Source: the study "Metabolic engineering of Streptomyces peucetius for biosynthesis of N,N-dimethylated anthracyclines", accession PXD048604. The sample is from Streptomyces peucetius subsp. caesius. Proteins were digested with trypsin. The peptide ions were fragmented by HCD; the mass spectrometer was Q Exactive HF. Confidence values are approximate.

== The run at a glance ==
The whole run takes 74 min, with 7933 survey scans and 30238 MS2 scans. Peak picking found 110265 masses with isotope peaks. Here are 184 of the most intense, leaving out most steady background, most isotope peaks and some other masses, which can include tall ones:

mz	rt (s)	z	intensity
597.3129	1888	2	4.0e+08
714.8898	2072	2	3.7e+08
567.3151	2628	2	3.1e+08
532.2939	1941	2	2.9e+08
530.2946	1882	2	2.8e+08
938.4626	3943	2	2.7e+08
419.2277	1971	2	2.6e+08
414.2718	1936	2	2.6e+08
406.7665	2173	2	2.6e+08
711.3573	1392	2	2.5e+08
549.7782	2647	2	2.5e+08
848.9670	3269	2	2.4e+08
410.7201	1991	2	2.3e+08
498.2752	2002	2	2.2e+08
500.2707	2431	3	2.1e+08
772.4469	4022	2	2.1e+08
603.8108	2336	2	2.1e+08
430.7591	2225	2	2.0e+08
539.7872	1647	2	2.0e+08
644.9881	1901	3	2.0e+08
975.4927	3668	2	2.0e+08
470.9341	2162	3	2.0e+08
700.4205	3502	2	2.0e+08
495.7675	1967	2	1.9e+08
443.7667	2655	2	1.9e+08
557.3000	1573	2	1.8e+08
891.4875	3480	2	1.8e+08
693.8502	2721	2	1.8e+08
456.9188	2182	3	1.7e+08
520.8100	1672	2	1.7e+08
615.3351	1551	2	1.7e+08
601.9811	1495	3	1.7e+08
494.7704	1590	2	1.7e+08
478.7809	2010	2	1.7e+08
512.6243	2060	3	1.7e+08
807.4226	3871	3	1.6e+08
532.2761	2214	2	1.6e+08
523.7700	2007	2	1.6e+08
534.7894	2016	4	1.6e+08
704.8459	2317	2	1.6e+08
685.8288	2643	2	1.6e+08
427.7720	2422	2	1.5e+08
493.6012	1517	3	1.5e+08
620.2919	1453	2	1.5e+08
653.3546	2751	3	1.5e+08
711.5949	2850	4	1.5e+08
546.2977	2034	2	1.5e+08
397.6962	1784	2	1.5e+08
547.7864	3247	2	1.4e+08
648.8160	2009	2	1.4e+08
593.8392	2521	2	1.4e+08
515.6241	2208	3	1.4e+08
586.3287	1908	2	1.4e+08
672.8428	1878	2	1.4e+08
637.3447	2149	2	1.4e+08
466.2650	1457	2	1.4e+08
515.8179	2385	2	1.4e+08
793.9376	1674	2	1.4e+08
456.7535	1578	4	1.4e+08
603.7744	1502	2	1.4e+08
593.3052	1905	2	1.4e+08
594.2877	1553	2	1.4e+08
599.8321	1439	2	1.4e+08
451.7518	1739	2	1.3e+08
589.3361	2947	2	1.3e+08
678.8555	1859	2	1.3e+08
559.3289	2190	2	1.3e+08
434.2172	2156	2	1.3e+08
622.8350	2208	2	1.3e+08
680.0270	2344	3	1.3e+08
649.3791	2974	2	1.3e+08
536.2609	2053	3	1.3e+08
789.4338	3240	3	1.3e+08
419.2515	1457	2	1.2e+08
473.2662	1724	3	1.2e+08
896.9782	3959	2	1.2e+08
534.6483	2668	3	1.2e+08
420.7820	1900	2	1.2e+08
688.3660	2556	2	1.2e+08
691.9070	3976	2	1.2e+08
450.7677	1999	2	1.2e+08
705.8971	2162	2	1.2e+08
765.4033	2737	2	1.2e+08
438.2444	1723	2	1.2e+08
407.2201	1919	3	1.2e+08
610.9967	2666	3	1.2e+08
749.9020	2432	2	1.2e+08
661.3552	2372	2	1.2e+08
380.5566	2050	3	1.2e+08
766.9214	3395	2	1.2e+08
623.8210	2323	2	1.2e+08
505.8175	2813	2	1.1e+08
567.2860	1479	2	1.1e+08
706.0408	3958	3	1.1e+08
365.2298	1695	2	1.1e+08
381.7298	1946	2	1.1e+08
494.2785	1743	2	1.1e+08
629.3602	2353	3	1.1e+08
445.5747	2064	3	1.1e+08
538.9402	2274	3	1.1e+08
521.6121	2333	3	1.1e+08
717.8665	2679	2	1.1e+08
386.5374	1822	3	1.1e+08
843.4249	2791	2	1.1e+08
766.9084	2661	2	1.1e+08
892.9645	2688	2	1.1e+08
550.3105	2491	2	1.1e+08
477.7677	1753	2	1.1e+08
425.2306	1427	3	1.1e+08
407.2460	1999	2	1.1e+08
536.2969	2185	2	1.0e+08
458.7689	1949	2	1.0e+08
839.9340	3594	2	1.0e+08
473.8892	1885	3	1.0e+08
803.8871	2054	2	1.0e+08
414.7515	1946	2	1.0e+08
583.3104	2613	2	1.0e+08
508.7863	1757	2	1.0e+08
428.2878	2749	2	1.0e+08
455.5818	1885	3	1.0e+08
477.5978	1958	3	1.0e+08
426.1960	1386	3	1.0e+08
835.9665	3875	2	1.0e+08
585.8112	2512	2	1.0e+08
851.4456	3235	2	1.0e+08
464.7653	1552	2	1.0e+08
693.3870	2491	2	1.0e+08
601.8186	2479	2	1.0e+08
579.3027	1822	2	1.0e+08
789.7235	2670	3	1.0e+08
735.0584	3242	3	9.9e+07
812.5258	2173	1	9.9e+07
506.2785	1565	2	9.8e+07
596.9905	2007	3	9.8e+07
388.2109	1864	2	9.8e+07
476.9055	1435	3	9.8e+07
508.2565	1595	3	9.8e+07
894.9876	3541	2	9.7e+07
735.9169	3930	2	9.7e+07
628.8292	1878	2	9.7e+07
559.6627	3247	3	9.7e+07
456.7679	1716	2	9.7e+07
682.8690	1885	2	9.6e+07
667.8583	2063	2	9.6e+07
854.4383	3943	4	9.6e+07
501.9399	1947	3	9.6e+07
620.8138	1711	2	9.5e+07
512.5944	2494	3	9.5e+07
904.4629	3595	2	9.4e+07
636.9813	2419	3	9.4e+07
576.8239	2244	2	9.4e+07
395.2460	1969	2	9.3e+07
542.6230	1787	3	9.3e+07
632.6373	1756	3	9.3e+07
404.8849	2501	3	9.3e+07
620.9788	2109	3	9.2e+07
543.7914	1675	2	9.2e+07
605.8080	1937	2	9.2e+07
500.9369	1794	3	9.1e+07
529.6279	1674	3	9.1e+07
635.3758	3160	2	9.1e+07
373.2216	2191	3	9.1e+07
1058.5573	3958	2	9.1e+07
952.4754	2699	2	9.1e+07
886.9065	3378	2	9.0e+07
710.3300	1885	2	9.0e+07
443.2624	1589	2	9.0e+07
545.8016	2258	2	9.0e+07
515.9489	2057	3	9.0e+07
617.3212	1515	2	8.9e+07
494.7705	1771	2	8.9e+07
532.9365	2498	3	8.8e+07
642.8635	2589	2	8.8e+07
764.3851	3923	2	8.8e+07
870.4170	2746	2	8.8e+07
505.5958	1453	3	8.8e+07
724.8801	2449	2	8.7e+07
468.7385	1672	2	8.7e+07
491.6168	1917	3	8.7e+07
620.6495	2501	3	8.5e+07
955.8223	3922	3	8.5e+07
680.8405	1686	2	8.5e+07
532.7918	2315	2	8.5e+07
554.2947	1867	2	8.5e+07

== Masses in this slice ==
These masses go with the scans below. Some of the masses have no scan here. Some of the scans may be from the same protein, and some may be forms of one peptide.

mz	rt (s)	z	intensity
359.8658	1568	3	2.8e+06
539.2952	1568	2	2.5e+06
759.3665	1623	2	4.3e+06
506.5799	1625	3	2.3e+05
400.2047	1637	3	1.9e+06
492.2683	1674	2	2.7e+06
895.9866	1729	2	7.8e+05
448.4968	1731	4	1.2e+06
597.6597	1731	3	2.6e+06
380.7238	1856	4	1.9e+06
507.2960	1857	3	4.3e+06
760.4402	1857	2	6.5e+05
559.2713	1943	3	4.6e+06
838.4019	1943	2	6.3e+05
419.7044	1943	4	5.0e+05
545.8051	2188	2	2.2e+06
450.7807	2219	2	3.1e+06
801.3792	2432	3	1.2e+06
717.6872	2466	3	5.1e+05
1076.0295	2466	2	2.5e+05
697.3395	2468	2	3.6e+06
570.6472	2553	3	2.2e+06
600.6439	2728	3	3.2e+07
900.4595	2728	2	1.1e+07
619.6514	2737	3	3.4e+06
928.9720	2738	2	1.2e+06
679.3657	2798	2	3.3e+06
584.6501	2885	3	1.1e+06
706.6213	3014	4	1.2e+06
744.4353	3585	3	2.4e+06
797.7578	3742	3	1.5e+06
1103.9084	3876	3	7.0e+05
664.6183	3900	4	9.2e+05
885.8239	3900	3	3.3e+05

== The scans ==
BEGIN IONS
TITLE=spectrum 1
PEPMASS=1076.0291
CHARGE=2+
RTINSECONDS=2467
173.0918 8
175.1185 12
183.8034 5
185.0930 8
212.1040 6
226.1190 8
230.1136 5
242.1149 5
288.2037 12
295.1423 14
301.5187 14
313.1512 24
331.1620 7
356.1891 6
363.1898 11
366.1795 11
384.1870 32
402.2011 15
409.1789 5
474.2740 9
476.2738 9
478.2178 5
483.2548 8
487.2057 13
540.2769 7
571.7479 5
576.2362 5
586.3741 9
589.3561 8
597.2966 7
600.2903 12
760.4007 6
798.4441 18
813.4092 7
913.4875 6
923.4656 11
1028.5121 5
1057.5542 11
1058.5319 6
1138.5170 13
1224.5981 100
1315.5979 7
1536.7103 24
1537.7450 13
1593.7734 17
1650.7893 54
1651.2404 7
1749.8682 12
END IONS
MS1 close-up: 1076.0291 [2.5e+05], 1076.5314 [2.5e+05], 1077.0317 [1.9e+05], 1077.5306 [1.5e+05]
First choice: SAATAVGGPSQPGFYGGTAGELR 99%
Peak labels:
173.0918	int AT
175.1185	y1
185.0930	int PS
212.1040	b3-H2O
226.1190	int QP
230.1136	b3
242.1149	int GPS
288.2037	y2
313.1512	b4-H2O
331.1620	b4
384.1870	b5-H2O
402.2011	b5
474.2740	y4
483.2548	b6-H2O
540.2769	b7-H2O
597.2966	b8-H2O
760.4007	y8
923.4656	y9
1224.5981	y12
1593.7734	y16
1650.7893	y17
1749.8682	y18

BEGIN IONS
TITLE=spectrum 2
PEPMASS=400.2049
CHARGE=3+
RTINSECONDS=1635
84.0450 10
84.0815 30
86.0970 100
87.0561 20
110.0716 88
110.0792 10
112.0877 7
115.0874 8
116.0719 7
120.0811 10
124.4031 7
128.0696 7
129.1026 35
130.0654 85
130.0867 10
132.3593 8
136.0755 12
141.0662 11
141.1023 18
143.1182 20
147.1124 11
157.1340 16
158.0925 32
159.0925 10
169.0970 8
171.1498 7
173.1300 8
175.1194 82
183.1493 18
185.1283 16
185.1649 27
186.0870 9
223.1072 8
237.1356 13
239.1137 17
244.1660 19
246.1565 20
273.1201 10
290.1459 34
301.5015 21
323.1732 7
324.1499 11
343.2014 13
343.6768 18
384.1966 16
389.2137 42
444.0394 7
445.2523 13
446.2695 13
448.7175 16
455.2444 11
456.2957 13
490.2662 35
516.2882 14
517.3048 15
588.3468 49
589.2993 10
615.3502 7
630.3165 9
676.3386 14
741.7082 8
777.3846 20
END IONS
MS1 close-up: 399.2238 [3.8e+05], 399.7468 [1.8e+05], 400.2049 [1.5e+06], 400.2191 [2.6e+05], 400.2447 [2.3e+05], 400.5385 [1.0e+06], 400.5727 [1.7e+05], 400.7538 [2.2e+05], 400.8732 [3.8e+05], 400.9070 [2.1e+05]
First choice: NAVHTWTVDR 99%
From: Bifunctional uridylyltransferase/uridylyl-removing enzyme (glnD, A0ABY6ID73)
Peak labels:
87.0561	a1
110.0716	imm(H)
112.0877	imm(R-NH3)
158.0925	a2
159.0925	imm(W)
175.1194	y1
186.0870	b2
273.1201	y2-NH3
290.1459	y2
389.2137	y3
448.7175	y7-H2O^2+
490.2662	y4
676.3386	y5
777.3846	y6

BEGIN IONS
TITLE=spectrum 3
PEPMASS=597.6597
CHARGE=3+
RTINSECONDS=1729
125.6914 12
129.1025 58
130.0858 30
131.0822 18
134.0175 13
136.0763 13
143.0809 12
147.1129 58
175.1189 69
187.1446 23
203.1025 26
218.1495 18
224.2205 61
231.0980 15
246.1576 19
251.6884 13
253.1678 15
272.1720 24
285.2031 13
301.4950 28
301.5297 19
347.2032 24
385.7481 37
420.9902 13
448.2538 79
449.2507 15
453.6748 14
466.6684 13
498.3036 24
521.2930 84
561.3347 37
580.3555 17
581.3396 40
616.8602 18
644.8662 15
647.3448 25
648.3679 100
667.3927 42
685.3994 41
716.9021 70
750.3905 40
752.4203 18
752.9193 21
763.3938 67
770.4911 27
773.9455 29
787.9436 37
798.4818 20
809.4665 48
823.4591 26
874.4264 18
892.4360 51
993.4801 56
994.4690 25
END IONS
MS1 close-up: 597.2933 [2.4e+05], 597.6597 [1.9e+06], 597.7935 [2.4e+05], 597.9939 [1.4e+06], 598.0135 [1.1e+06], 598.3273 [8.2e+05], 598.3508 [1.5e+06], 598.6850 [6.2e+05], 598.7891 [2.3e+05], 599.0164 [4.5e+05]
First choice: KRVEATITEDSLTTAR 99%
Peak labels:
175.1189	y1
246.1576	y2
285.2031	b2
347.2032	y3
448.2538	y4
561.3347	y5
648.3679	y6
667.3927	b6-H2O
685.3994	b6
763.3938	y7
770.4911	a7
798.4818	b7
874.4264	y8-H2O
892.4360	y8
993.4801	y9

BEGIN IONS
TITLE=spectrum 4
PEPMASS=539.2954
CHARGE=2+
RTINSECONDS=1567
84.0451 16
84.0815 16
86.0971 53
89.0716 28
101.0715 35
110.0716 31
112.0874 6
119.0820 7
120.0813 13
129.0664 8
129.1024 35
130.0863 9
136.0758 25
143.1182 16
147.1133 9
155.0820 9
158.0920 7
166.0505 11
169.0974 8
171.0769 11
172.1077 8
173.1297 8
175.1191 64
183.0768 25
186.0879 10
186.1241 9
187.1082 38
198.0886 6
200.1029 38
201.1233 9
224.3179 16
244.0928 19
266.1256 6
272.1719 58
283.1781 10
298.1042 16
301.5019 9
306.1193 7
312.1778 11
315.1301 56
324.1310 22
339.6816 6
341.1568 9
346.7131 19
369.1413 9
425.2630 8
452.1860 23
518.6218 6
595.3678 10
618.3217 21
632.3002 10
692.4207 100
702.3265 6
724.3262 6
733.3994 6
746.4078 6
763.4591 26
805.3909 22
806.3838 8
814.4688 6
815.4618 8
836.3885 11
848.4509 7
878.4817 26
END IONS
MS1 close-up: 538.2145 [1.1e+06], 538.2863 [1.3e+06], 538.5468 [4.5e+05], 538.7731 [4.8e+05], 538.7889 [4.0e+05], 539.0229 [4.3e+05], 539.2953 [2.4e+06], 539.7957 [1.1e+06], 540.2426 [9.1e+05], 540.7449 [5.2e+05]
First choice: AQDAPGLLHR 99%
From: Bifunctional uridylyltransferase/uridylyl-removing enzyme (glnD, A0ABY6ID73)
Peak labels:
84.0451	imm(Q-NH3)
86.0971	imm(L/I)
101.0715	imm(Q)
110.0716	imm(H)
112.0874	imm(R-NH3)
155.0820	int PG
158.0920	y1-NH3
169.0974	int AP
172.1077	a2
175.1191	y1
183.0768	b2-NH3
200.1029	b2
244.0928	int QD
298.1042	b3-NH3
312.1778	y2
315.1301	b3
346.7131	y6^2+
369.1413	b4-NH3
425.2630	y3
595.3678	y5
692.4207	y6
763.4591	y7
878.4817	y8

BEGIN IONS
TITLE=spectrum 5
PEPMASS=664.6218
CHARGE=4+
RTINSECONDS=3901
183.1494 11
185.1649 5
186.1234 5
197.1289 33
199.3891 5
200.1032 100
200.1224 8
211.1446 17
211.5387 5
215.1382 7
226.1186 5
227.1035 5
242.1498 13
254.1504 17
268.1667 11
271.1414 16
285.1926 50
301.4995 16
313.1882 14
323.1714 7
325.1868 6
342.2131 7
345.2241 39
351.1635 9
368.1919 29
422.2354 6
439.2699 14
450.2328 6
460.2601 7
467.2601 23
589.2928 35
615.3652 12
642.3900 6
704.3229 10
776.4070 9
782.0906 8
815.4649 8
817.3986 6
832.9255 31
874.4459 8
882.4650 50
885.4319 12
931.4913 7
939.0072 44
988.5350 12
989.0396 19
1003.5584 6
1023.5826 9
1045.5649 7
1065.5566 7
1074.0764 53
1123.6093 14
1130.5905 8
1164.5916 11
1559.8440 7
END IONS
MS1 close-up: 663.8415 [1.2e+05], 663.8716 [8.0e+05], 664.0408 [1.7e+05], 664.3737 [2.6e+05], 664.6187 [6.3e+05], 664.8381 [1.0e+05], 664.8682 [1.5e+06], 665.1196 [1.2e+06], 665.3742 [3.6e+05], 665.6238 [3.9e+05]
First choice: AAGLPVGNVIVNMVRPHLLDEDAVR 90%
Peak labels:
183.1494	int LP-CO
197.1289	int PV
200.1032	b3
211.1446	int LP
242.1498	int AGL
254.1504	int PVG
268.1667	int GLP
271.1414	int VGN
285.1926	a4
313.1882	b4
345.2241	y3
368.1919	int PVGN
460.2601	y4
467.2601	int PVGNV
589.2928	y5
704.3229	y6
817.3986	y7
832.9255	y14^2+
882.4650	y15^2+
939.0072	y16^2+
988.5350	y17^2+
989.0396	y17^2+ isotope
1045.5649	y18^2+
1065.5566	y19-NH3^2+
1074.0764	y19^2+
1123.6093	y20^2+
1164.5916	y10

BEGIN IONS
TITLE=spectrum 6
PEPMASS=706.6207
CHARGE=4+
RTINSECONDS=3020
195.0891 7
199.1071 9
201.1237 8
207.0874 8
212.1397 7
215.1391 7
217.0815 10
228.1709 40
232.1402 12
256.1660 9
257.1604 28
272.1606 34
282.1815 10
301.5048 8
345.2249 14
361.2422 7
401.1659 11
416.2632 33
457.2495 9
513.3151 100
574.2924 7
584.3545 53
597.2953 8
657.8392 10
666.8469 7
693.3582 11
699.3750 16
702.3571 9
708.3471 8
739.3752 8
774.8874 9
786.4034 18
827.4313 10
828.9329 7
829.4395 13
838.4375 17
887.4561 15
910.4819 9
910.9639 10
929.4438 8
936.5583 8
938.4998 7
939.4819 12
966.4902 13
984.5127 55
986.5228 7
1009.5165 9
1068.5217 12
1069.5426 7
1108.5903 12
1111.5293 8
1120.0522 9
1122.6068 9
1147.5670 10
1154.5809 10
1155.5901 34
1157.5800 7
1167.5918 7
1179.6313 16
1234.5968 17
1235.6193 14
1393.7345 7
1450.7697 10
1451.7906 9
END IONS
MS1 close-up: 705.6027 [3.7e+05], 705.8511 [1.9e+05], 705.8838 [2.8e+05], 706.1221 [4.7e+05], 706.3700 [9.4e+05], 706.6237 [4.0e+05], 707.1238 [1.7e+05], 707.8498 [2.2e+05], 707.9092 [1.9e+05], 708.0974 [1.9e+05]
First choice: TGIAPERVDEVILGHSYPTSDAPAIGR isolated at M+2 99%
Peak labels:
195.0891	int GH
199.1071	int PT
232.1402	y2
257.1604	y5^2+
272.1606	b3
282.1815	int IAP
345.2249	y3
401.1659	int PTSD
416.2632	y4
513.3151	y5
574.2924	y11^2+
584.3545	y6
597.2953	int PERVD
699.3750	y7
786.4034	y8
828.9329	b16-H2O^2+
829.4395	b16-NH3^2+
887.4561	y9
910.4819	b17-H2O^2+
910.9639	b17-NH3^2+
939.4819	b9
966.4902	y10-H2O
984.5127	y10
1009.5165	b19-H2O^2+
1068.5217	b10
1147.5670	y11
1167.5918	b11
1234.5968	y12
1450.7697	b14

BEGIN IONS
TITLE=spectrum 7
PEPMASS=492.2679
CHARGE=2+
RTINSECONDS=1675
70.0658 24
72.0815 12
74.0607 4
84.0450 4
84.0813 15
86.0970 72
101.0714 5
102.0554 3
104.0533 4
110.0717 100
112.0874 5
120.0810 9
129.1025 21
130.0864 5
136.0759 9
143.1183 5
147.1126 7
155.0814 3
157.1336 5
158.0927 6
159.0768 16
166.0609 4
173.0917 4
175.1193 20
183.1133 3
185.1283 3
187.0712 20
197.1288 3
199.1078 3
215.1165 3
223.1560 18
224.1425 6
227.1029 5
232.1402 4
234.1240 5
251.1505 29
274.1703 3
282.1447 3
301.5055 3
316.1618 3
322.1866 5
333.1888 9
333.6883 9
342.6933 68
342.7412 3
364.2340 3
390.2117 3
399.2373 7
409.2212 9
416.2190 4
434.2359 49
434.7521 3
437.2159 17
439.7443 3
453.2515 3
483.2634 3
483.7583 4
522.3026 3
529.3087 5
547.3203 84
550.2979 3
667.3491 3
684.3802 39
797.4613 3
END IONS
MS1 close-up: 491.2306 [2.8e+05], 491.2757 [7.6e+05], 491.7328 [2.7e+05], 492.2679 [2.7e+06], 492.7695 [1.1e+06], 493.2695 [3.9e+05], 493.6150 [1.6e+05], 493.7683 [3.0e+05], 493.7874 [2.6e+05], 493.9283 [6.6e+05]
First choice: DALHLTTGR 99%
From: Bifunctional uridylyltransferase/uridylyl-removing enzyme (glnD, A0ABY6ID73)
Peak labels:
74.0607	imm(T)
86.0970	imm(L/I)
110.0717	imm(H)
112.0874	imm(R-NH3)
157.1336	int AL-CO
158.0927	y1-NH3
159.0768	a2
175.1193	y1
185.1283	int AL
187.0712	b2
215.1165	y2-NH3
223.1560	int LH-CO
232.1402	y2
251.1505	int LH
282.1447	b3-H2O
316.1618	y3-NH3
322.1866	int ALH
333.1888	y3
333.6883	y6-H2O^2+
342.6933	y6^2+
364.2340	int LHL
399.2373	y7^2+
409.2212	a4
434.2359	y4
434.7521	y8^2+
437.2159	b4
483.2634	precursor-H2O^2+
483.7583	precursor-NH3^2+
522.3026	a5
529.3087	y5-H2O
547.3203	y5
550.2979	b5
667.3491	y6-NH3
684.3802	y6
797.4613	y7

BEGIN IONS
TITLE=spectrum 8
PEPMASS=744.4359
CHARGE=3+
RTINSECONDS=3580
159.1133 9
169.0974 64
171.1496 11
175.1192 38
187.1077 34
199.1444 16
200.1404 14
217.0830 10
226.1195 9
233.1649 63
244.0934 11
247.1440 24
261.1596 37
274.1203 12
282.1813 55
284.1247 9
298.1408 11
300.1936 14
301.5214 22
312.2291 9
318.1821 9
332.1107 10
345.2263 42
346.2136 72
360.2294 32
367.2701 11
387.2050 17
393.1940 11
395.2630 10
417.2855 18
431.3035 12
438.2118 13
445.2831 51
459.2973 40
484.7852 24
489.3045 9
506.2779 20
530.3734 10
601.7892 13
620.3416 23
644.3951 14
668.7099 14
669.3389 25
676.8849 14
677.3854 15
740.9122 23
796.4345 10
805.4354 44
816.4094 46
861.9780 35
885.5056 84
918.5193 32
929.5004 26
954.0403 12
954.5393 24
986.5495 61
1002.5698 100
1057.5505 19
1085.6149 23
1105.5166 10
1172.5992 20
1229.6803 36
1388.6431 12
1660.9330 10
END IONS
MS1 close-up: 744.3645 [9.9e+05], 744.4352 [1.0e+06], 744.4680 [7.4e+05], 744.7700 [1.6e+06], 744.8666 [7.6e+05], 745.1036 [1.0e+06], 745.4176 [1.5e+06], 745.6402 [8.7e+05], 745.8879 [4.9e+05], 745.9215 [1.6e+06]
First choice: KVPALIEQLAAEAPARIDAVR 99%
Peak labels:
175.1192	y1
282.1813	int PAL
298.1408	int EAP
345.2263	y3
395.2630	int PALI
484.7852	y9^2+
620.3416	y12^2+
668.7099	y19^3+
676.8849	y13^2+
677.3854	y13^2+ isotope
740.9122	y14^2+
796.4345	y15-H2O^2+
805.4354	y15^2+
861.9780	y16^2+
918.5193	y17^2+
954.0403	y18^2+
954.5393	y18^2+ isotope
1002.5698	y19^2+
Probable second peptide in the scan: VSEDQLFYLMSR, 2+, precursor 744.37. Ions: b2 187.1077, y3 393.1940, y4 506.2779, y5 669.3389, y6 816.4094, y8 1057.5505, y11 1388.6431

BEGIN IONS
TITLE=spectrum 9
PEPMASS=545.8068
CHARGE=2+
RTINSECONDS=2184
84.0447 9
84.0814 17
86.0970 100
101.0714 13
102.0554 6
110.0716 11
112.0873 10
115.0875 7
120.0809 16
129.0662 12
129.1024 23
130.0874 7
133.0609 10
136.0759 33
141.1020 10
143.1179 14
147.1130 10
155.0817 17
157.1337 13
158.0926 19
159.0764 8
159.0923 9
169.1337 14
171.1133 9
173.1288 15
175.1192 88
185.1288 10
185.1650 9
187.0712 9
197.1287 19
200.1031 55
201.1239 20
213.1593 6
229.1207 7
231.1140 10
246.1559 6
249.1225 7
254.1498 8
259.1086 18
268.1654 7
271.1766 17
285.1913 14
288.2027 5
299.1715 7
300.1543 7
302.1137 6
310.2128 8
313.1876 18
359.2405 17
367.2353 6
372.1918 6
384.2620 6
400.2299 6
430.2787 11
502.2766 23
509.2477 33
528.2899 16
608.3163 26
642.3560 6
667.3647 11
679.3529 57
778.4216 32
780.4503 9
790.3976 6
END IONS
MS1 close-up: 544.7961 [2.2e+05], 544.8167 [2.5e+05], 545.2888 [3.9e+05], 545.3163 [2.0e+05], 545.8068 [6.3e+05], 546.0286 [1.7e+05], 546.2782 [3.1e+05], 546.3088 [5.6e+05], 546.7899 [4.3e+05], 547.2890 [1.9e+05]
First choice: GAALVAVGGYGR 99%
From: Bifunctional uridylyltransferase/uridylyl-removing enzyme (glnD, A0ABY6ID73)
Peak labels:
86.0970	imm(L/I)
101.0714	a2
112.0873	imm(R-NH3)
129.0662	b2
136.0759	imm(Y)
143.1179	int VA-CO
157.1337	int AL-CO
158.0926	y1-NH3
171.1133	int VA
175.1192	y1
185.1288	int AL
185.1650	int LV-CO
200.1031	b3
213.1593	int LV
285.1913	a4
313.1876	b4
509.2477	y5
608.3163	y6
679.3529	y7
778.4216	y8

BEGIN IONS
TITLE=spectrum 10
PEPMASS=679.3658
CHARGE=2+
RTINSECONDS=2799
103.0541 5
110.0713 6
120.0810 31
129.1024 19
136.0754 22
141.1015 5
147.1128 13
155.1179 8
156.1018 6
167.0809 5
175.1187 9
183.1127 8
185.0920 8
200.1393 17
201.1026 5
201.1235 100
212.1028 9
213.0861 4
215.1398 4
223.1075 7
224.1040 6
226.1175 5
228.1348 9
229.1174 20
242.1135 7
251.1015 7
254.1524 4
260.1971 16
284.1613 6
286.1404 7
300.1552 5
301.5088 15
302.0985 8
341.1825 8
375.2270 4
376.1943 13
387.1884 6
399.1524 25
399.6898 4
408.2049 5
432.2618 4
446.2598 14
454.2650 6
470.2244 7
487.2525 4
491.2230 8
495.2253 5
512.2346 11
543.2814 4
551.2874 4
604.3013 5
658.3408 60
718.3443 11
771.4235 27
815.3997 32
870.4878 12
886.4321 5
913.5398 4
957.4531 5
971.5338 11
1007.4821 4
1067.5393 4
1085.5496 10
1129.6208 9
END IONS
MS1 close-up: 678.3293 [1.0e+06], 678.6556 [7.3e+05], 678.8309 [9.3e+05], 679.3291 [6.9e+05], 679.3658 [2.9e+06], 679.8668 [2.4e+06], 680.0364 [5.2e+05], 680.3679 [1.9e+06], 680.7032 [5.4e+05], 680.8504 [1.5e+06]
First choice: DIGTTVLPDADLK 99%
From: Cytidylate kinase (cmk, A0ABY6I2Z1)
Peak labels:
129.1024	y1-H2O
147.1128	y1
185.0920	int PD-CO
201.1235	a2
213.0861	int PD
229.1174	b2
260.1971	y2
286.1404	b3
300.1552	int ADL
302.0985	int DAD
375.2270	y3
387.1884	b4
399.1524	int PDAD
446.2598	y4
470.2244	b5-H2O
512.2346	int PDADL
543.2814	y5-H2O
658.3408	y6
771.4235	y7
870.4878	y8
971.5338	y9
1129.6208	y11

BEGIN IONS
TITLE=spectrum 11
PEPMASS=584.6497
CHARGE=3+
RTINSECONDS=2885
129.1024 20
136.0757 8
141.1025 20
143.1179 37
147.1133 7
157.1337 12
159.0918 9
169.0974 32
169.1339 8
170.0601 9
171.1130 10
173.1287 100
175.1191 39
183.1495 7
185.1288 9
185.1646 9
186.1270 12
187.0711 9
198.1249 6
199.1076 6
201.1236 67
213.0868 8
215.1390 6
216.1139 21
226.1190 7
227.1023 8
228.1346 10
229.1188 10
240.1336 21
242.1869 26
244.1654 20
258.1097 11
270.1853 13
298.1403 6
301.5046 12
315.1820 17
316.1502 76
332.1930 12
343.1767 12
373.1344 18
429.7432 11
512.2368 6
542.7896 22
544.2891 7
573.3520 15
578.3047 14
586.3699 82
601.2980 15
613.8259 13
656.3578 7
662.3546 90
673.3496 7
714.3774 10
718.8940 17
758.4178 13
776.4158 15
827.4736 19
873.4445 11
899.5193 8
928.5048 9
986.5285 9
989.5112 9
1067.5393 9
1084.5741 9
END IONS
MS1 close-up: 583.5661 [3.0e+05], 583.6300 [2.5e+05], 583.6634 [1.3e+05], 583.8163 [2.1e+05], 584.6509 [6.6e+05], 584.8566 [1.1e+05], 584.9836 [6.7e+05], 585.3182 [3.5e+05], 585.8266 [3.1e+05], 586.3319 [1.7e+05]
First choice: SLDLPAAPEGLDEIRR 99%
Peak labels:
141.1025	int PA-CO
143.1179	int GL-CO
169.0974	int PA
171.1130	int GL
173.1287	a2
175.1191	y1
187.0711	int EG
199.1076	int PE-CO
201.1236	b2
227.1023	int PE
229.1188	int LD
240.1336	int PAA
298.1403	b3-H2O
316.1502	b3
429.7432	y7^2+
512.2368	int PEGLD
542.7896	y9^2+
573.3520	y4
578.3047	y10^2+
613.8259	y11^2+
662.3546	y12^2+
718.8940	y13^2+
776.4158	y14^2+
1067.5393	y9-NH3
1084.5741	y9

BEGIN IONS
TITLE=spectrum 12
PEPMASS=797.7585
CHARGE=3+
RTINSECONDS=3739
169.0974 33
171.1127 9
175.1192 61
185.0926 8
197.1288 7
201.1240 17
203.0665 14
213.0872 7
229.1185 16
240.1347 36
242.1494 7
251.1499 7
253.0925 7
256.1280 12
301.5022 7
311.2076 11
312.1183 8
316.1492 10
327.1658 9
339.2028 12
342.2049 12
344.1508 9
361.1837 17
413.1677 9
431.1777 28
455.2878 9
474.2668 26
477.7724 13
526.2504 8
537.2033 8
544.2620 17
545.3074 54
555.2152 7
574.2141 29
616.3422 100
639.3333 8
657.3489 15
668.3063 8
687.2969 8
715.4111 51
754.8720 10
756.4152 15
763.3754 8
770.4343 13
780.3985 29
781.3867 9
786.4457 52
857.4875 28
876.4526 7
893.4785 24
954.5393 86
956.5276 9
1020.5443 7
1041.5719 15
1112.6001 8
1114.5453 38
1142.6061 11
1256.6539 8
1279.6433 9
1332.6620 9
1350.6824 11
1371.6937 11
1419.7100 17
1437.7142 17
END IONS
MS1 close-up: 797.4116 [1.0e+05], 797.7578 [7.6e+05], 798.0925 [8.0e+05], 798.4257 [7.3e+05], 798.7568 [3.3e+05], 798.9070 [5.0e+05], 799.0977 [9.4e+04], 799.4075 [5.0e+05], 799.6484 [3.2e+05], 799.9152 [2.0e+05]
First choice: SDLDLLLLHDGSASPAAVAAIADR 99%
From: Bifunctional uridylyltransferase/uridylyl-removing enzyme (glnD, A0ABY6ID73)
Peak labels:
169.0974	int PA
171.1127	int AV
175.1192	y1
185.0926	int SP
201.1240	int DL-CO
203.0665	b2
229.1185	int DL
240.1347	int PAA
242.1494	int AAV
251.1499	int LH
253.0925	int HD
256.1280	int ASP
316.1492	b3
327.1658	int ASPA
339.2028	int PAAV
342.2049	int LDL
344.1508	y3-NH3
361.1837	y3
413.1677	b4-H2O
431.1777	b4
455.2878	int LDLL
474.2668	y4
477.7724	y10^2+
526.2504	b5-H2O
544.2620	b5
545.3074	y5
616.3422	y6
639.3333	b6-H2O
657.3489	b6
715.4111	y7
754.8720	y16^2+
770.4343	b7
786.4457	y8
857.4875	y9
954.5393	y10
1041.5719	y11
1112.6001	y12
1256.6539	y14
1279.6433	b12
1332.6620	b13-H2O
1350.6824	b13
1371.6937	y15
1419.7100	b14-H2O
1437.7142	b14

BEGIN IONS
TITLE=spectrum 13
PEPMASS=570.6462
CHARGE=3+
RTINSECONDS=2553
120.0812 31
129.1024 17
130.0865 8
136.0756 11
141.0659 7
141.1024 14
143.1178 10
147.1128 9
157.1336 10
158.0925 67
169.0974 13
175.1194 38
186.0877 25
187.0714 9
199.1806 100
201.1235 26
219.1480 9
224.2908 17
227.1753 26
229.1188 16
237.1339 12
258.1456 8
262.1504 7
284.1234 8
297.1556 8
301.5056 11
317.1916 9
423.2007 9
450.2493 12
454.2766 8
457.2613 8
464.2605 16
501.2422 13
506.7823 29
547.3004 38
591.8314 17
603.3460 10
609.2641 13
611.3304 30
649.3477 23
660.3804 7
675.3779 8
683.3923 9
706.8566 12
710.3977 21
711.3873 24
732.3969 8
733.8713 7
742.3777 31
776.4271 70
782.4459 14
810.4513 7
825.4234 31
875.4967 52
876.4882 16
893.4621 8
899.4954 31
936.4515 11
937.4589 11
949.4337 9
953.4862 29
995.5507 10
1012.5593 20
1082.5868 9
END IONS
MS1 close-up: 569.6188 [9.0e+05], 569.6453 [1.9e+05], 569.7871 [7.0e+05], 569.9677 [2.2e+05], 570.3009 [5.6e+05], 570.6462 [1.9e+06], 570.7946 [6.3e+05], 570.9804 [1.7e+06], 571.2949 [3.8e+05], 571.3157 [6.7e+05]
First choice: LLADN[+0.9840]GLHVTQATLSR 99%
Peak labels:
158.0925	y1-NH3
175.1194	y1
187.0714	int AD
199.1806	a2
201.1235	int VT
227.1753	b2
237.1339	int HV
262.1504	y2
423.2007	int N[+0.9840]GLH
506.7823	y9^2+
591.8314	y11^2+
649.3477	y12^2+
675.3779	y6
706.8566	y13^2+
733.8713	y14-NH3^2+
742.3777	y14^2+
776.4271	y7
875.4967	y8
1012.5593	y9

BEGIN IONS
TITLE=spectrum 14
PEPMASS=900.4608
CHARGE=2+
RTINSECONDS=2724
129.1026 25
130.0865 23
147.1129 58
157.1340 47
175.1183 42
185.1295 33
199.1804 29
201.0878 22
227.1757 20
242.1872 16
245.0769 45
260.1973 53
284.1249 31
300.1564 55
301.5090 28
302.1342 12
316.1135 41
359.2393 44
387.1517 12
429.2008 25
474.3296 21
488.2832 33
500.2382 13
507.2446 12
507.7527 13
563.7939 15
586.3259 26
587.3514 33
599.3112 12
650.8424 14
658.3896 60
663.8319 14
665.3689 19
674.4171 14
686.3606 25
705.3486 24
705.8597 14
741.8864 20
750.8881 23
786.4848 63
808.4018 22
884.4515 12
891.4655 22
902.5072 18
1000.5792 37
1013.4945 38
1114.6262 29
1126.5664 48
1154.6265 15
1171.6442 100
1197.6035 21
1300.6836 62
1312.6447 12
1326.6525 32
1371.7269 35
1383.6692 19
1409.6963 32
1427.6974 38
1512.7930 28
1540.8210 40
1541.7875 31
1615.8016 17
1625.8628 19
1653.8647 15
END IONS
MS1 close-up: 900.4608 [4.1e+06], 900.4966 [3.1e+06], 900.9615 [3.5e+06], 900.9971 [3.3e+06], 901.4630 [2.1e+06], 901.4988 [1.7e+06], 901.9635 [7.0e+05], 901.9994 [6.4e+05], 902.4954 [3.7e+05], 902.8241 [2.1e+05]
First choice: ALDEAEGNVDKAVEALR 99%
Peak labels:
157.1340	a2
175.1183	y1
185.1295	b2
201.0878	int EA
245.0769	int DE
300.1564	b3
316.1135	int DEA
359.2393	y3
387.1517	int EAEG
429.2008	b4
488.2832	y4
500.2382	b5
586.3259	y11^2+
587.3514	y5
650.8424	y12^2+
658.3896	y6
686.3606	y13^2+
741.8864	y14-H2O^2+
750.8881	y14^2+
786.4848	y7
808.4018	y15^2+
891.4655	precursor-H2O^2+
1000.5792	y9
1114.6262	y10
1154.6265	y11-NH3
1171.6442	y11
1300.6836	y12
1312.6447	b13
1371.7269	y13
1615.8016	y15

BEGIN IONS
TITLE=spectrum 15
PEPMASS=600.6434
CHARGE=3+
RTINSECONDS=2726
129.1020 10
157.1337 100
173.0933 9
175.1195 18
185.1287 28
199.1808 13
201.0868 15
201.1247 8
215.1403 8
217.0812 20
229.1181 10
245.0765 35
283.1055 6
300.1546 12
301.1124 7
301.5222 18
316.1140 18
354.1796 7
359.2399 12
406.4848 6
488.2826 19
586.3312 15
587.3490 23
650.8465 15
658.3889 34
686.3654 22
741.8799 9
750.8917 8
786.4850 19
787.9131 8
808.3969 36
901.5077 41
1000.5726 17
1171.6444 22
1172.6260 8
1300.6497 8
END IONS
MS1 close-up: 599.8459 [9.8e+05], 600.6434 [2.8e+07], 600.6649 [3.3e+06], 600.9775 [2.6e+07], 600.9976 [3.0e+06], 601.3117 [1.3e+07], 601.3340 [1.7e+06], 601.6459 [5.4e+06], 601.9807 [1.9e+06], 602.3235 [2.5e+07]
The same neutral mass as scan 14, in a different charge state and at about the same time. Recurring here: scan 14's y7, y9, y11, y11^2+, y12^2+, y13^2+, y14^2+ and y15^2+.
First choice: ALDEAEGNVDKAVEALR 99%
Peak labels:
157.1337	a2
173.0933	int EA-CO
175.1195	y1
185.1287	b2
201.0868	int EA
201.1247	int LD-CO
217.0812	int DE-CO
229.1181	int LD
245.0765	int DE
283.1055	int EGN-H2O
300.1546	b3
301.1124	int EGN
316.1140	int DEA
359.2399	y3
488.2826	y4
586.3312	y11^2+
587.3490	y5
650.8465	y12^2+
658.3889	y6
686.3654	y13^2+
741.8799	y14-H2O^2+
750.8917	y14^2+
786.4850	y7
808.3969	y15^2+
901.5077	y8
1000.5726	y9
1171.6444	y11

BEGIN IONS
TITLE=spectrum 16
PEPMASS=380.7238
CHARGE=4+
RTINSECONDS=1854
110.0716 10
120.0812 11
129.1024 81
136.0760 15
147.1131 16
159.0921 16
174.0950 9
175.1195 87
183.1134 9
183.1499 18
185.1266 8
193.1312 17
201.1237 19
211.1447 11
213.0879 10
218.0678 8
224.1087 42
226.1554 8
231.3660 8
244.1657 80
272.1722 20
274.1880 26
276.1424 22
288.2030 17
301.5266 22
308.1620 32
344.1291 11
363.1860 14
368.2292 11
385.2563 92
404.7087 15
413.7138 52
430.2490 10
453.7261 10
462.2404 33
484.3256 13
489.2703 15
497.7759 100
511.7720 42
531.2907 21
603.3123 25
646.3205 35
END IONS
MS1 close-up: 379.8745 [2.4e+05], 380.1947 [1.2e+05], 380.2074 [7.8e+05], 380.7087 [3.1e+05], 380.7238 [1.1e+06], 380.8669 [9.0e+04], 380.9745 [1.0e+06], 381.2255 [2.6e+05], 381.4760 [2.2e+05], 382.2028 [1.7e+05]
First choice: TARPERDPVLPLR 90%
From: Bifunctional uridylyltransferase/uridylyl-removing enzyme (glnD, A0ABY6ID73)
Peak labels:
175.1195	y1
193.1312	y3^2+
276.1424	b7^3+
288.2030	y2
368.2292	y3-NH3
385.2563	y3
404.7087	b7-H2O^2+
413.7138	b7^2+
453.7261	b8-NH3^2+
462.2404	b8^2+
511.7720	b9^2+

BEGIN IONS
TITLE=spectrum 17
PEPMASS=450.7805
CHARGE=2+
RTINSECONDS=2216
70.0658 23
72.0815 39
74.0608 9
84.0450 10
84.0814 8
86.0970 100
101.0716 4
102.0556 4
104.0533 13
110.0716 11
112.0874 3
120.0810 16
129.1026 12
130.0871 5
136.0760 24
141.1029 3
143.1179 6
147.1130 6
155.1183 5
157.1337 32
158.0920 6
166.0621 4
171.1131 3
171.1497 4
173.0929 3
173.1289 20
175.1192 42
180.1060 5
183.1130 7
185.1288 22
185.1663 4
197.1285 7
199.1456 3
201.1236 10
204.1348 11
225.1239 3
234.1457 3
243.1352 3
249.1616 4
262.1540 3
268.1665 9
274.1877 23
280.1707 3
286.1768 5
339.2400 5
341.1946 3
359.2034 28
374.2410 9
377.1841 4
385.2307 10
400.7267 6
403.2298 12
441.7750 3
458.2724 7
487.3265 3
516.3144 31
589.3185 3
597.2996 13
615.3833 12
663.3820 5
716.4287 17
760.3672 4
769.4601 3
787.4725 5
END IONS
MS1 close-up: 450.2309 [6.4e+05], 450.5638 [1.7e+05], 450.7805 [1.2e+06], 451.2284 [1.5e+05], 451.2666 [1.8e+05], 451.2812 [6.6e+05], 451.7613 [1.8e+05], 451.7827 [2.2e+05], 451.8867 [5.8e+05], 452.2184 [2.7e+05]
First choice: LATVIEVR 99%
From: Bifunctional uridylyltransferase/uridylyl-removing enzyme (glnD, A0ABY6ID73)
Peak labels:
72.0815	imm(V)
74.0608	imm(T)
84.0450	imm(E-H2O)
86.0970	imm(L/I)
102.0556	imm(E)
112.0874	imm(R-NH3)
157.1337	a2
158.0920	y1-NH3
173.0929	int AT
173.1289	int TV-CO
175.1192	y1
183.1130	int TV-H2O
185.1288	b2
201.1236	int TV
225.1239	int IE-H2O
243.1352	int IE
268.1665	b3-H2O
274.1877	y2
286.1768	b3
385.2307	y7-H2O^2+
403.2298	y3
441.7750	precursor-H2O^2+
516.3144	y4
615.3833	y5
716.4287	y6
769.4601	y7-H2O
787.4725	y7
Probable second peptide in the scan: DRLPDYMVPSR, 3+, precursor 450.23. Ions: y3 359.2034, y4 458.2724, b5 597.2996, b6 760.3672

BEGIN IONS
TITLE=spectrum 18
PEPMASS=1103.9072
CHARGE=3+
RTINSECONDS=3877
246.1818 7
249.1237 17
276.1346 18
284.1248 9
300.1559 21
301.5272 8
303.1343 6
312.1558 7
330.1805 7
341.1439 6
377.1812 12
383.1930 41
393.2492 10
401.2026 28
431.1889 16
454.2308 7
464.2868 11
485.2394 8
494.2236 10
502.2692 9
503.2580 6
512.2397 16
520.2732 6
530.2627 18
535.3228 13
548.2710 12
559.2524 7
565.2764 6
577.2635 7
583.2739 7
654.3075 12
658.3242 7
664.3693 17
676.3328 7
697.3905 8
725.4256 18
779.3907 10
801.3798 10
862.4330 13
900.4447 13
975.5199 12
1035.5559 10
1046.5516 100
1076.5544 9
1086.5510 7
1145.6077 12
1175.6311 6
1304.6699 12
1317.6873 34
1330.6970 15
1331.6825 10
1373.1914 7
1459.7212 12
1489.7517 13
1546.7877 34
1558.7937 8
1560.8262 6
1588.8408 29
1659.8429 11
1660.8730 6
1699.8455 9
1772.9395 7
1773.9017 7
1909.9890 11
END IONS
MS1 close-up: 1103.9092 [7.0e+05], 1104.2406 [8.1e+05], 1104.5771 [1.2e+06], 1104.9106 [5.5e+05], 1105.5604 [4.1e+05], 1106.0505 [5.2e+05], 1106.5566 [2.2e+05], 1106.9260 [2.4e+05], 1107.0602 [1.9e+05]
First choice: AEVTFQPGEGITGIHLTVEGQVPGLDEAAFVK 99%
Peak labels:
246.1818	y2
249.1237	int TF
276.1346	int FQ
284.1248	int PGE
300.1559	b3
341.1439	int PGEG
377.1812	int TFQ
383.1930	b4-H2O
393.2492	y3
401.2026	b4
454.2308	int PGEGI
464.2868	y4
520.2732	a5
530.2627	b5-H2O
535.3228	y5
548.2710	b5
583.2739	int PGLDEA
658.3242	b6-H2O
664.3693	y6
676.3328	b6
779.3907	y7
1046.5516	y10
1145.6077	y11
1317.6873	y26^2+
1330.6970	y13
1373.1914	y27-NH3^2+
1459.7212	y14
1546.7877	y30-NH3^2+
1558.7937	y15
1659.8429	y16
1772.9395	y17
1909.9890	y18

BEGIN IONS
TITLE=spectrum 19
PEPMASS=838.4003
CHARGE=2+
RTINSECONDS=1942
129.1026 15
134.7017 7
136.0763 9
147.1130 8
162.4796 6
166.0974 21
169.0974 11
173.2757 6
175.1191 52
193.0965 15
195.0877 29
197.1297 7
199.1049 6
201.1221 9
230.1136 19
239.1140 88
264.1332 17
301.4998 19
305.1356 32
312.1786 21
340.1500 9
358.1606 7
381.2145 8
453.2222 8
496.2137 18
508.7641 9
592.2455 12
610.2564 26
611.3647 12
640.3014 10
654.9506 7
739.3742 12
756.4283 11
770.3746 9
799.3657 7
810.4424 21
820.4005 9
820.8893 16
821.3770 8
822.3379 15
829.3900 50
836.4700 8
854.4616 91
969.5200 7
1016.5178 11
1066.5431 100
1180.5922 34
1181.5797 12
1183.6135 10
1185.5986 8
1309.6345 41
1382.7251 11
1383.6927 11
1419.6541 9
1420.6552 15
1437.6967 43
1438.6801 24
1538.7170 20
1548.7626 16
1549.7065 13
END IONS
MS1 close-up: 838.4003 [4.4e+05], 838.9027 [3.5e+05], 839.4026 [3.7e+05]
First choice: HTQENPDGWSVLHR 99%
From: TetR/AcrR family transcriptional regulator (OGH68_21095, A0ABY6I9N1)
Peak labels:
175.1191	y1
230.1136	int TQ
239.1140	b2
312.1786	y2
496.2137	b4
592.2455	b5-H2O
610.2564	b5
611.3647	y5
822.3379	b7
829.3900	precursor-H2O^2+
854.4616	y7
1066.5431	y9
1180.5922	y10
1309.6345	y11
1419.6541	y12-H2O
1420.6552	y12-NH3
1437.6967	y12
1538.7170	y13

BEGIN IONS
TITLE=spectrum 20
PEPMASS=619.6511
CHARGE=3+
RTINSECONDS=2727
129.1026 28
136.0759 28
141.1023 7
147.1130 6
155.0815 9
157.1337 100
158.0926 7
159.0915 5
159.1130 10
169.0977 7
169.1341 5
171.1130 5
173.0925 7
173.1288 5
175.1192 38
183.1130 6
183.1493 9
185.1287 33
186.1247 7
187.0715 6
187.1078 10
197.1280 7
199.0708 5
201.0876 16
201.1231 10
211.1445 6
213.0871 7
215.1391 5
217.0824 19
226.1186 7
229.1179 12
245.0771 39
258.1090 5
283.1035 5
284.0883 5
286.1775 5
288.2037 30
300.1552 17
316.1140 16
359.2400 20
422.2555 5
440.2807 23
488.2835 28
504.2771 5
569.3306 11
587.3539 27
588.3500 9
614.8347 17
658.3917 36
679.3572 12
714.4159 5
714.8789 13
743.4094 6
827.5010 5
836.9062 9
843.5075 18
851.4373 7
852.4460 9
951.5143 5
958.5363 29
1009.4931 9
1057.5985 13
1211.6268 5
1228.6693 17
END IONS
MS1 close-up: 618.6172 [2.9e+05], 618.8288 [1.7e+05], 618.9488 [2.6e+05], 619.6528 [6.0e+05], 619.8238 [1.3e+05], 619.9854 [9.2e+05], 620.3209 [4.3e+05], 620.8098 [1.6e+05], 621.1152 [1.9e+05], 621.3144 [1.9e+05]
Against scan 15, this peptide measures about 57.02 Da heavier. Shared peaks include that scan's b2, b3, y1, y3, y4, y5 and y6. Shifted by that mass, divided by the ion's charge: scan 15's y7 to 843.5075, y8 to 958.5363, y9 to 1057.5985, y11 to 1228.6693, y11^2+ to 614.8347.
First choice: ALDEAEGNVDK[+57.0215]AVEALR 90%
Peak labels:
157.1337	a2
158.0926	y1-NH3
171.1130	int AV
173.0925	int EA-CO
175.1192	y1
185.1287	b2
187.0715	int EG
201.0876	int EA
201.1231	int LD-CO
217.0824	int DE-CO
229.1179	int LD
245.0771	int DE
258.1090	int AEG
288.2037	y2
300.1552	b3
316.1140	int DEA
359.2400	y3
422.2555	y7^2+
488.2835	y4
587.3539	y5
614.8347	y11^2+
658.3917	y6
679.3572	y12^2+
714.8789	y13^2+
836.9062	y15^2+
843.5075	y7
958.5363	y8
1057.5985	y9
1211.6268	y11-NH3
1228.6693	y11

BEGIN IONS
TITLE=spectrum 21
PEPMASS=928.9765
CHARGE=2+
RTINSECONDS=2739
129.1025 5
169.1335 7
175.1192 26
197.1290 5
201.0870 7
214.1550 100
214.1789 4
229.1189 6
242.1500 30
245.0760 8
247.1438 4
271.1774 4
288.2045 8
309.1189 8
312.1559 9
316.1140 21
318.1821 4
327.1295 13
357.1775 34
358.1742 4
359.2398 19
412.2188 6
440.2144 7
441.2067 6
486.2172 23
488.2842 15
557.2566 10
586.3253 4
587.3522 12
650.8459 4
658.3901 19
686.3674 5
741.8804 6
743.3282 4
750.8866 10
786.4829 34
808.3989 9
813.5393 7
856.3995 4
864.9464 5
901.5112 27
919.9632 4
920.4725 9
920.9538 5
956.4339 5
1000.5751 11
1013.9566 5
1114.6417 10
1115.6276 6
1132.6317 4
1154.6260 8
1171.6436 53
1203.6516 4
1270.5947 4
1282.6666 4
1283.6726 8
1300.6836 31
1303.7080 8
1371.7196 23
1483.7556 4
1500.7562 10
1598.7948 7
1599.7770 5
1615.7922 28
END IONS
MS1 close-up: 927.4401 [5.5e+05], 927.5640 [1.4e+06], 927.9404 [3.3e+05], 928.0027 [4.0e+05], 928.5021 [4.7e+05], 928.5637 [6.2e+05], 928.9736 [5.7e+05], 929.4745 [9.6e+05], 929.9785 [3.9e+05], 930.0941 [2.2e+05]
The same neutral mass as scan 20, at another charge and at about the same time. A modification may sit on another residue here, which would move the fragments between the two sites. Shared peaks include that scan's y1, y2, y3, y4, y5 and y6.
First choice: [+57.0215]-ALDEAEGNVDKAVEALR 85%; else anything else 15%
Peak labels:
175.1192	y1
201.0870	int EA
214.1550	a2
229.1189	int LD
242.1500	b2
245.0760	int DE
271.1774	y2-NH3
288.2045	y2
316.1140	int DEA
357.1775	b3
359.2398	y3
486.2172	b4
488.2842	y4
557.2566	b5
586.3253	y11^2+
587.3522	y5
650.8459	y12^2+
658.3901	y6
686.3674	y13^2+
741.8804	y14-H2O^2+
743.3282	b7
750.8866	y14^2+
786.4829	y7
808.3989	y15^2+
864.9464	y16^2+
901.5112	y8
919.9632	precursor-H2O^2+
920.4725	precursor-H2O^2+ isotope
956.4339	b9
1000.5751	y9
1154.6260	y11-NH3
1171.6436	y11
1270.5947	b12
1282.6666	y12-H2O
1283.6726	y12-NH3
1300.6836	y12
1371.7196	y13
1500.7562	y14
1615.7922	y15

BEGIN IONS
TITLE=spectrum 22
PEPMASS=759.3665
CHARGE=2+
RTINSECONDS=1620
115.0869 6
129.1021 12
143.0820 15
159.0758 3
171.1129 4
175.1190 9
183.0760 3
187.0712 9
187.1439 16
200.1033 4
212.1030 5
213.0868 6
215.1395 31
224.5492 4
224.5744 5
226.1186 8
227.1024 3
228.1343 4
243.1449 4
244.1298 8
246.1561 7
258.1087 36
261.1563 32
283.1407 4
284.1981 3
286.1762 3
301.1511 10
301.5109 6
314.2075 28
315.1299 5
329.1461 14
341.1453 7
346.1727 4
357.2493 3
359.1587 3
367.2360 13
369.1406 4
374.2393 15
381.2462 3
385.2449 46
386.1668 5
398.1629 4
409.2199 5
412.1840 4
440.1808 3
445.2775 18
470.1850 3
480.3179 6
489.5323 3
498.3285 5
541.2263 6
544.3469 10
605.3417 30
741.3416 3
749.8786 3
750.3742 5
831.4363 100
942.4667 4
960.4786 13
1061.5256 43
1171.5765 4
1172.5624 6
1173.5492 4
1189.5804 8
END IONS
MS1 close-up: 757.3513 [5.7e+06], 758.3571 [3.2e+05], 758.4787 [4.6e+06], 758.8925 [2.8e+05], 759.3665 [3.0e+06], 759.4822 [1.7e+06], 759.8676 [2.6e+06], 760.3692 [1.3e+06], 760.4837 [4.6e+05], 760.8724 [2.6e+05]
First choice: AADAQTEPEPVYAR 99%
Peak labels:
115.0869	a2
143.0820	b2
159.0758	int AD-CO
175.1190	y1
187.0712	int AD
200.1033	int AQ
227.1024	int EP
246.1561	y2
258.1087	b3
301.1511	a4
315.1299	int DAQ
329.1461	b4
341.1453	int QTE-H2O
359.1587	int QTE
386.1668	int ADAQ
409.2199	y3
440.1808	b5-NH3
541.2263	b6-NH3
605.3417	y5
831.4363	y7
942.4667	y8-H2O
960.4786	y8
1061.5256	y9
1171.5765	y10-H2O
1172.5624	y10-NH3
1189.5804	y10

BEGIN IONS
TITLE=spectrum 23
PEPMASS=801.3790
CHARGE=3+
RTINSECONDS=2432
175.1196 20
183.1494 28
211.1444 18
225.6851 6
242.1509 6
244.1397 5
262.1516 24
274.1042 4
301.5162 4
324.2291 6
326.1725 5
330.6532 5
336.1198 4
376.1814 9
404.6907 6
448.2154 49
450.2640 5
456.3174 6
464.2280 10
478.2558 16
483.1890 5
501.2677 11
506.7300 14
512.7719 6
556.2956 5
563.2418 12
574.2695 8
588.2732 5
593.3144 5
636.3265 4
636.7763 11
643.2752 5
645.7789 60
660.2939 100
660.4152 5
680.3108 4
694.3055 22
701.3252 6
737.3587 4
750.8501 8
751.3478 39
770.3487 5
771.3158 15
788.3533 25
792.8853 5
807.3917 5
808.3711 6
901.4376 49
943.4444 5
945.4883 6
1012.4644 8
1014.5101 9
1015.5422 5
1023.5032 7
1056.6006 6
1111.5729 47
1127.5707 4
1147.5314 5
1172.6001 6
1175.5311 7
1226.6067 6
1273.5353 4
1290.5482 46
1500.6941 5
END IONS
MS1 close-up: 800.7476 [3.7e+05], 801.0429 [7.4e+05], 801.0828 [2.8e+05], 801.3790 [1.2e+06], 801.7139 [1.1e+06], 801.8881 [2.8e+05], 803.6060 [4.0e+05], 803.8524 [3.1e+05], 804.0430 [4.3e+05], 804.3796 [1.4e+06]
First choice: RSPHGTN[+0.9840]GFGYDPILQPDGESR isolated at M+1 90%
Peak labels:
175.1196	y1
183.1494	int PI-CO
211.1444	int PI
242.1509	int LQ
244.1397	b2
262.1516	y2
274.1042	int GTN[+0.9840]
324.2291	int PIL
326.1725	int DPI
330.6532	y6^2+
336.1198	int GYD
376.1814	b7^2+
404.6907	b8^2+
448.2154	y4
478.2558	b4
483.1890	int FGYD
506.7300	b10^2+
556.2956	y10^2+
563.2418	y5
588.2732	b11^2+
636.3265	b6
636.7763	b12-H2O^2+
643.2752	y6-NH3
645.7789	b12^2+
660.2939	y6
694.3055	b13^2+
750.8501	b14^2+
751.3478	b7
770.3487	y7-H2O
771.3158	y7-NH3
788.3533	y7
807.3917	b15^2+
808.3711	b8
901.4376	y8
1012.4644	b10
1014.5101	y9
1111.5729	y10
1147.5314	a11
1175.5311	b11
1226.6067	y11
1273.5353	b12-NH3
1290.5482	b12
1500.6941	b14

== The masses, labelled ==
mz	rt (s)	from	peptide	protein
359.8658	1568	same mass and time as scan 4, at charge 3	AQDAPGLLHR	glnD
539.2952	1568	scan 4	AQDAPGLLHR	glnD
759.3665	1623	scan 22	AADAQTEPEPVYAR	-
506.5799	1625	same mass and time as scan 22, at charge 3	AADAQTEPEPVYAR	-
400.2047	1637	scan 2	NAVHTWTVDR	glnD
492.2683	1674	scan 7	DALHLTTGR	glnD
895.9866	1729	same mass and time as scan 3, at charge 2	KRVEATITEDSLTTAR	-
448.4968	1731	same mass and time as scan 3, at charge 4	KRVEATITEDSLTTAR	-
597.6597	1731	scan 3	KRVEATITEDSLTTAR	-
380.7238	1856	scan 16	TARPERDPVLPLR	glnD
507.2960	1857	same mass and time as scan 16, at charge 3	TARPERDPVLPLR	glnD
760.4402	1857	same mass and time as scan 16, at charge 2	TARPERDPVLPLR	glnD
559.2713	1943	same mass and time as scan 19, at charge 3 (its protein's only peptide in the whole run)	HTQENPDGWSVLHR	TetR/AcrR family transcriptional regulator (A0ABY6I9N1) (rests on one peptide)
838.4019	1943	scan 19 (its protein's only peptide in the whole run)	HTQENPDGWSVLHR	TetR/AcrR family transcriptional regulator (A0ABY6I9N1) (rests on one peptide)
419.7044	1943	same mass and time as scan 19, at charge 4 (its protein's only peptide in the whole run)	HTQENPDGWSVLHR	TetR/AcrR family transcriptional regulator (A0ABY6I9N1) (rests on one peptide)
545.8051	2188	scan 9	GAALVAVGGYGR	glnD
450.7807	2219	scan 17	LATVIEVR	glnD
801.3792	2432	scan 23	RSPHGTN[+0.9840]GFGYDPILQPDGESR isolated at M+1	-
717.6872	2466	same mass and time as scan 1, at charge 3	SAATAVGGPSQPGFYGGTAGELR	-
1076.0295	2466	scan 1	SAATAVGGPSQPGFYGGTAGELR	-
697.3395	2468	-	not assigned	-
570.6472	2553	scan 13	LLADN[+0.9840]GLHVTQATLSR	-
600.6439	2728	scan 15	ALDEAEGNVDKAVEALR	-
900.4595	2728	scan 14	ALDEAEGNVDKAVEALR	-
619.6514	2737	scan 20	ALDEAEGNVDK[+57.0215]AVEALR	-
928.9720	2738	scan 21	[+57.0215]-ALDEAEGNVDKAVEALR	-
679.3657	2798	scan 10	DIGTTVLPDADLK	cmk
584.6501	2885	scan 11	SLDLPAAPEGLDEIRR	-
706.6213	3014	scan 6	TGIAPERVDEVILGHSYPTSDAPAIGR isolated at M+2	-
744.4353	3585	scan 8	KVPALIEQLAAEAPARIDAVR	-
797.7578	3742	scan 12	SDLDLLLLHDGSASPAAVAAIADR	glnD
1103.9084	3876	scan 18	AEVTFQPGEGITGIHLTVEGQVPGLDEAAFVK	-
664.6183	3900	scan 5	AAGLPVGNVIVNMVRPHLLDEDAVR	-
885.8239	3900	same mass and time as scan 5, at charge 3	AAGLPVGNVIVNMVRPHLLDEDAVR	-

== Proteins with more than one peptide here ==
- Scans 2, 4, 7, 9, 12, 16 and 17: 7 peptides of Bifunctional uridylyltransferase/uridylyl-removing enzyme (glnD, A0ABY6ID73). These scans cover residues 62-73, 80-103, 237-245, 337-349, 430-439 and 744-761 of its 816 residues.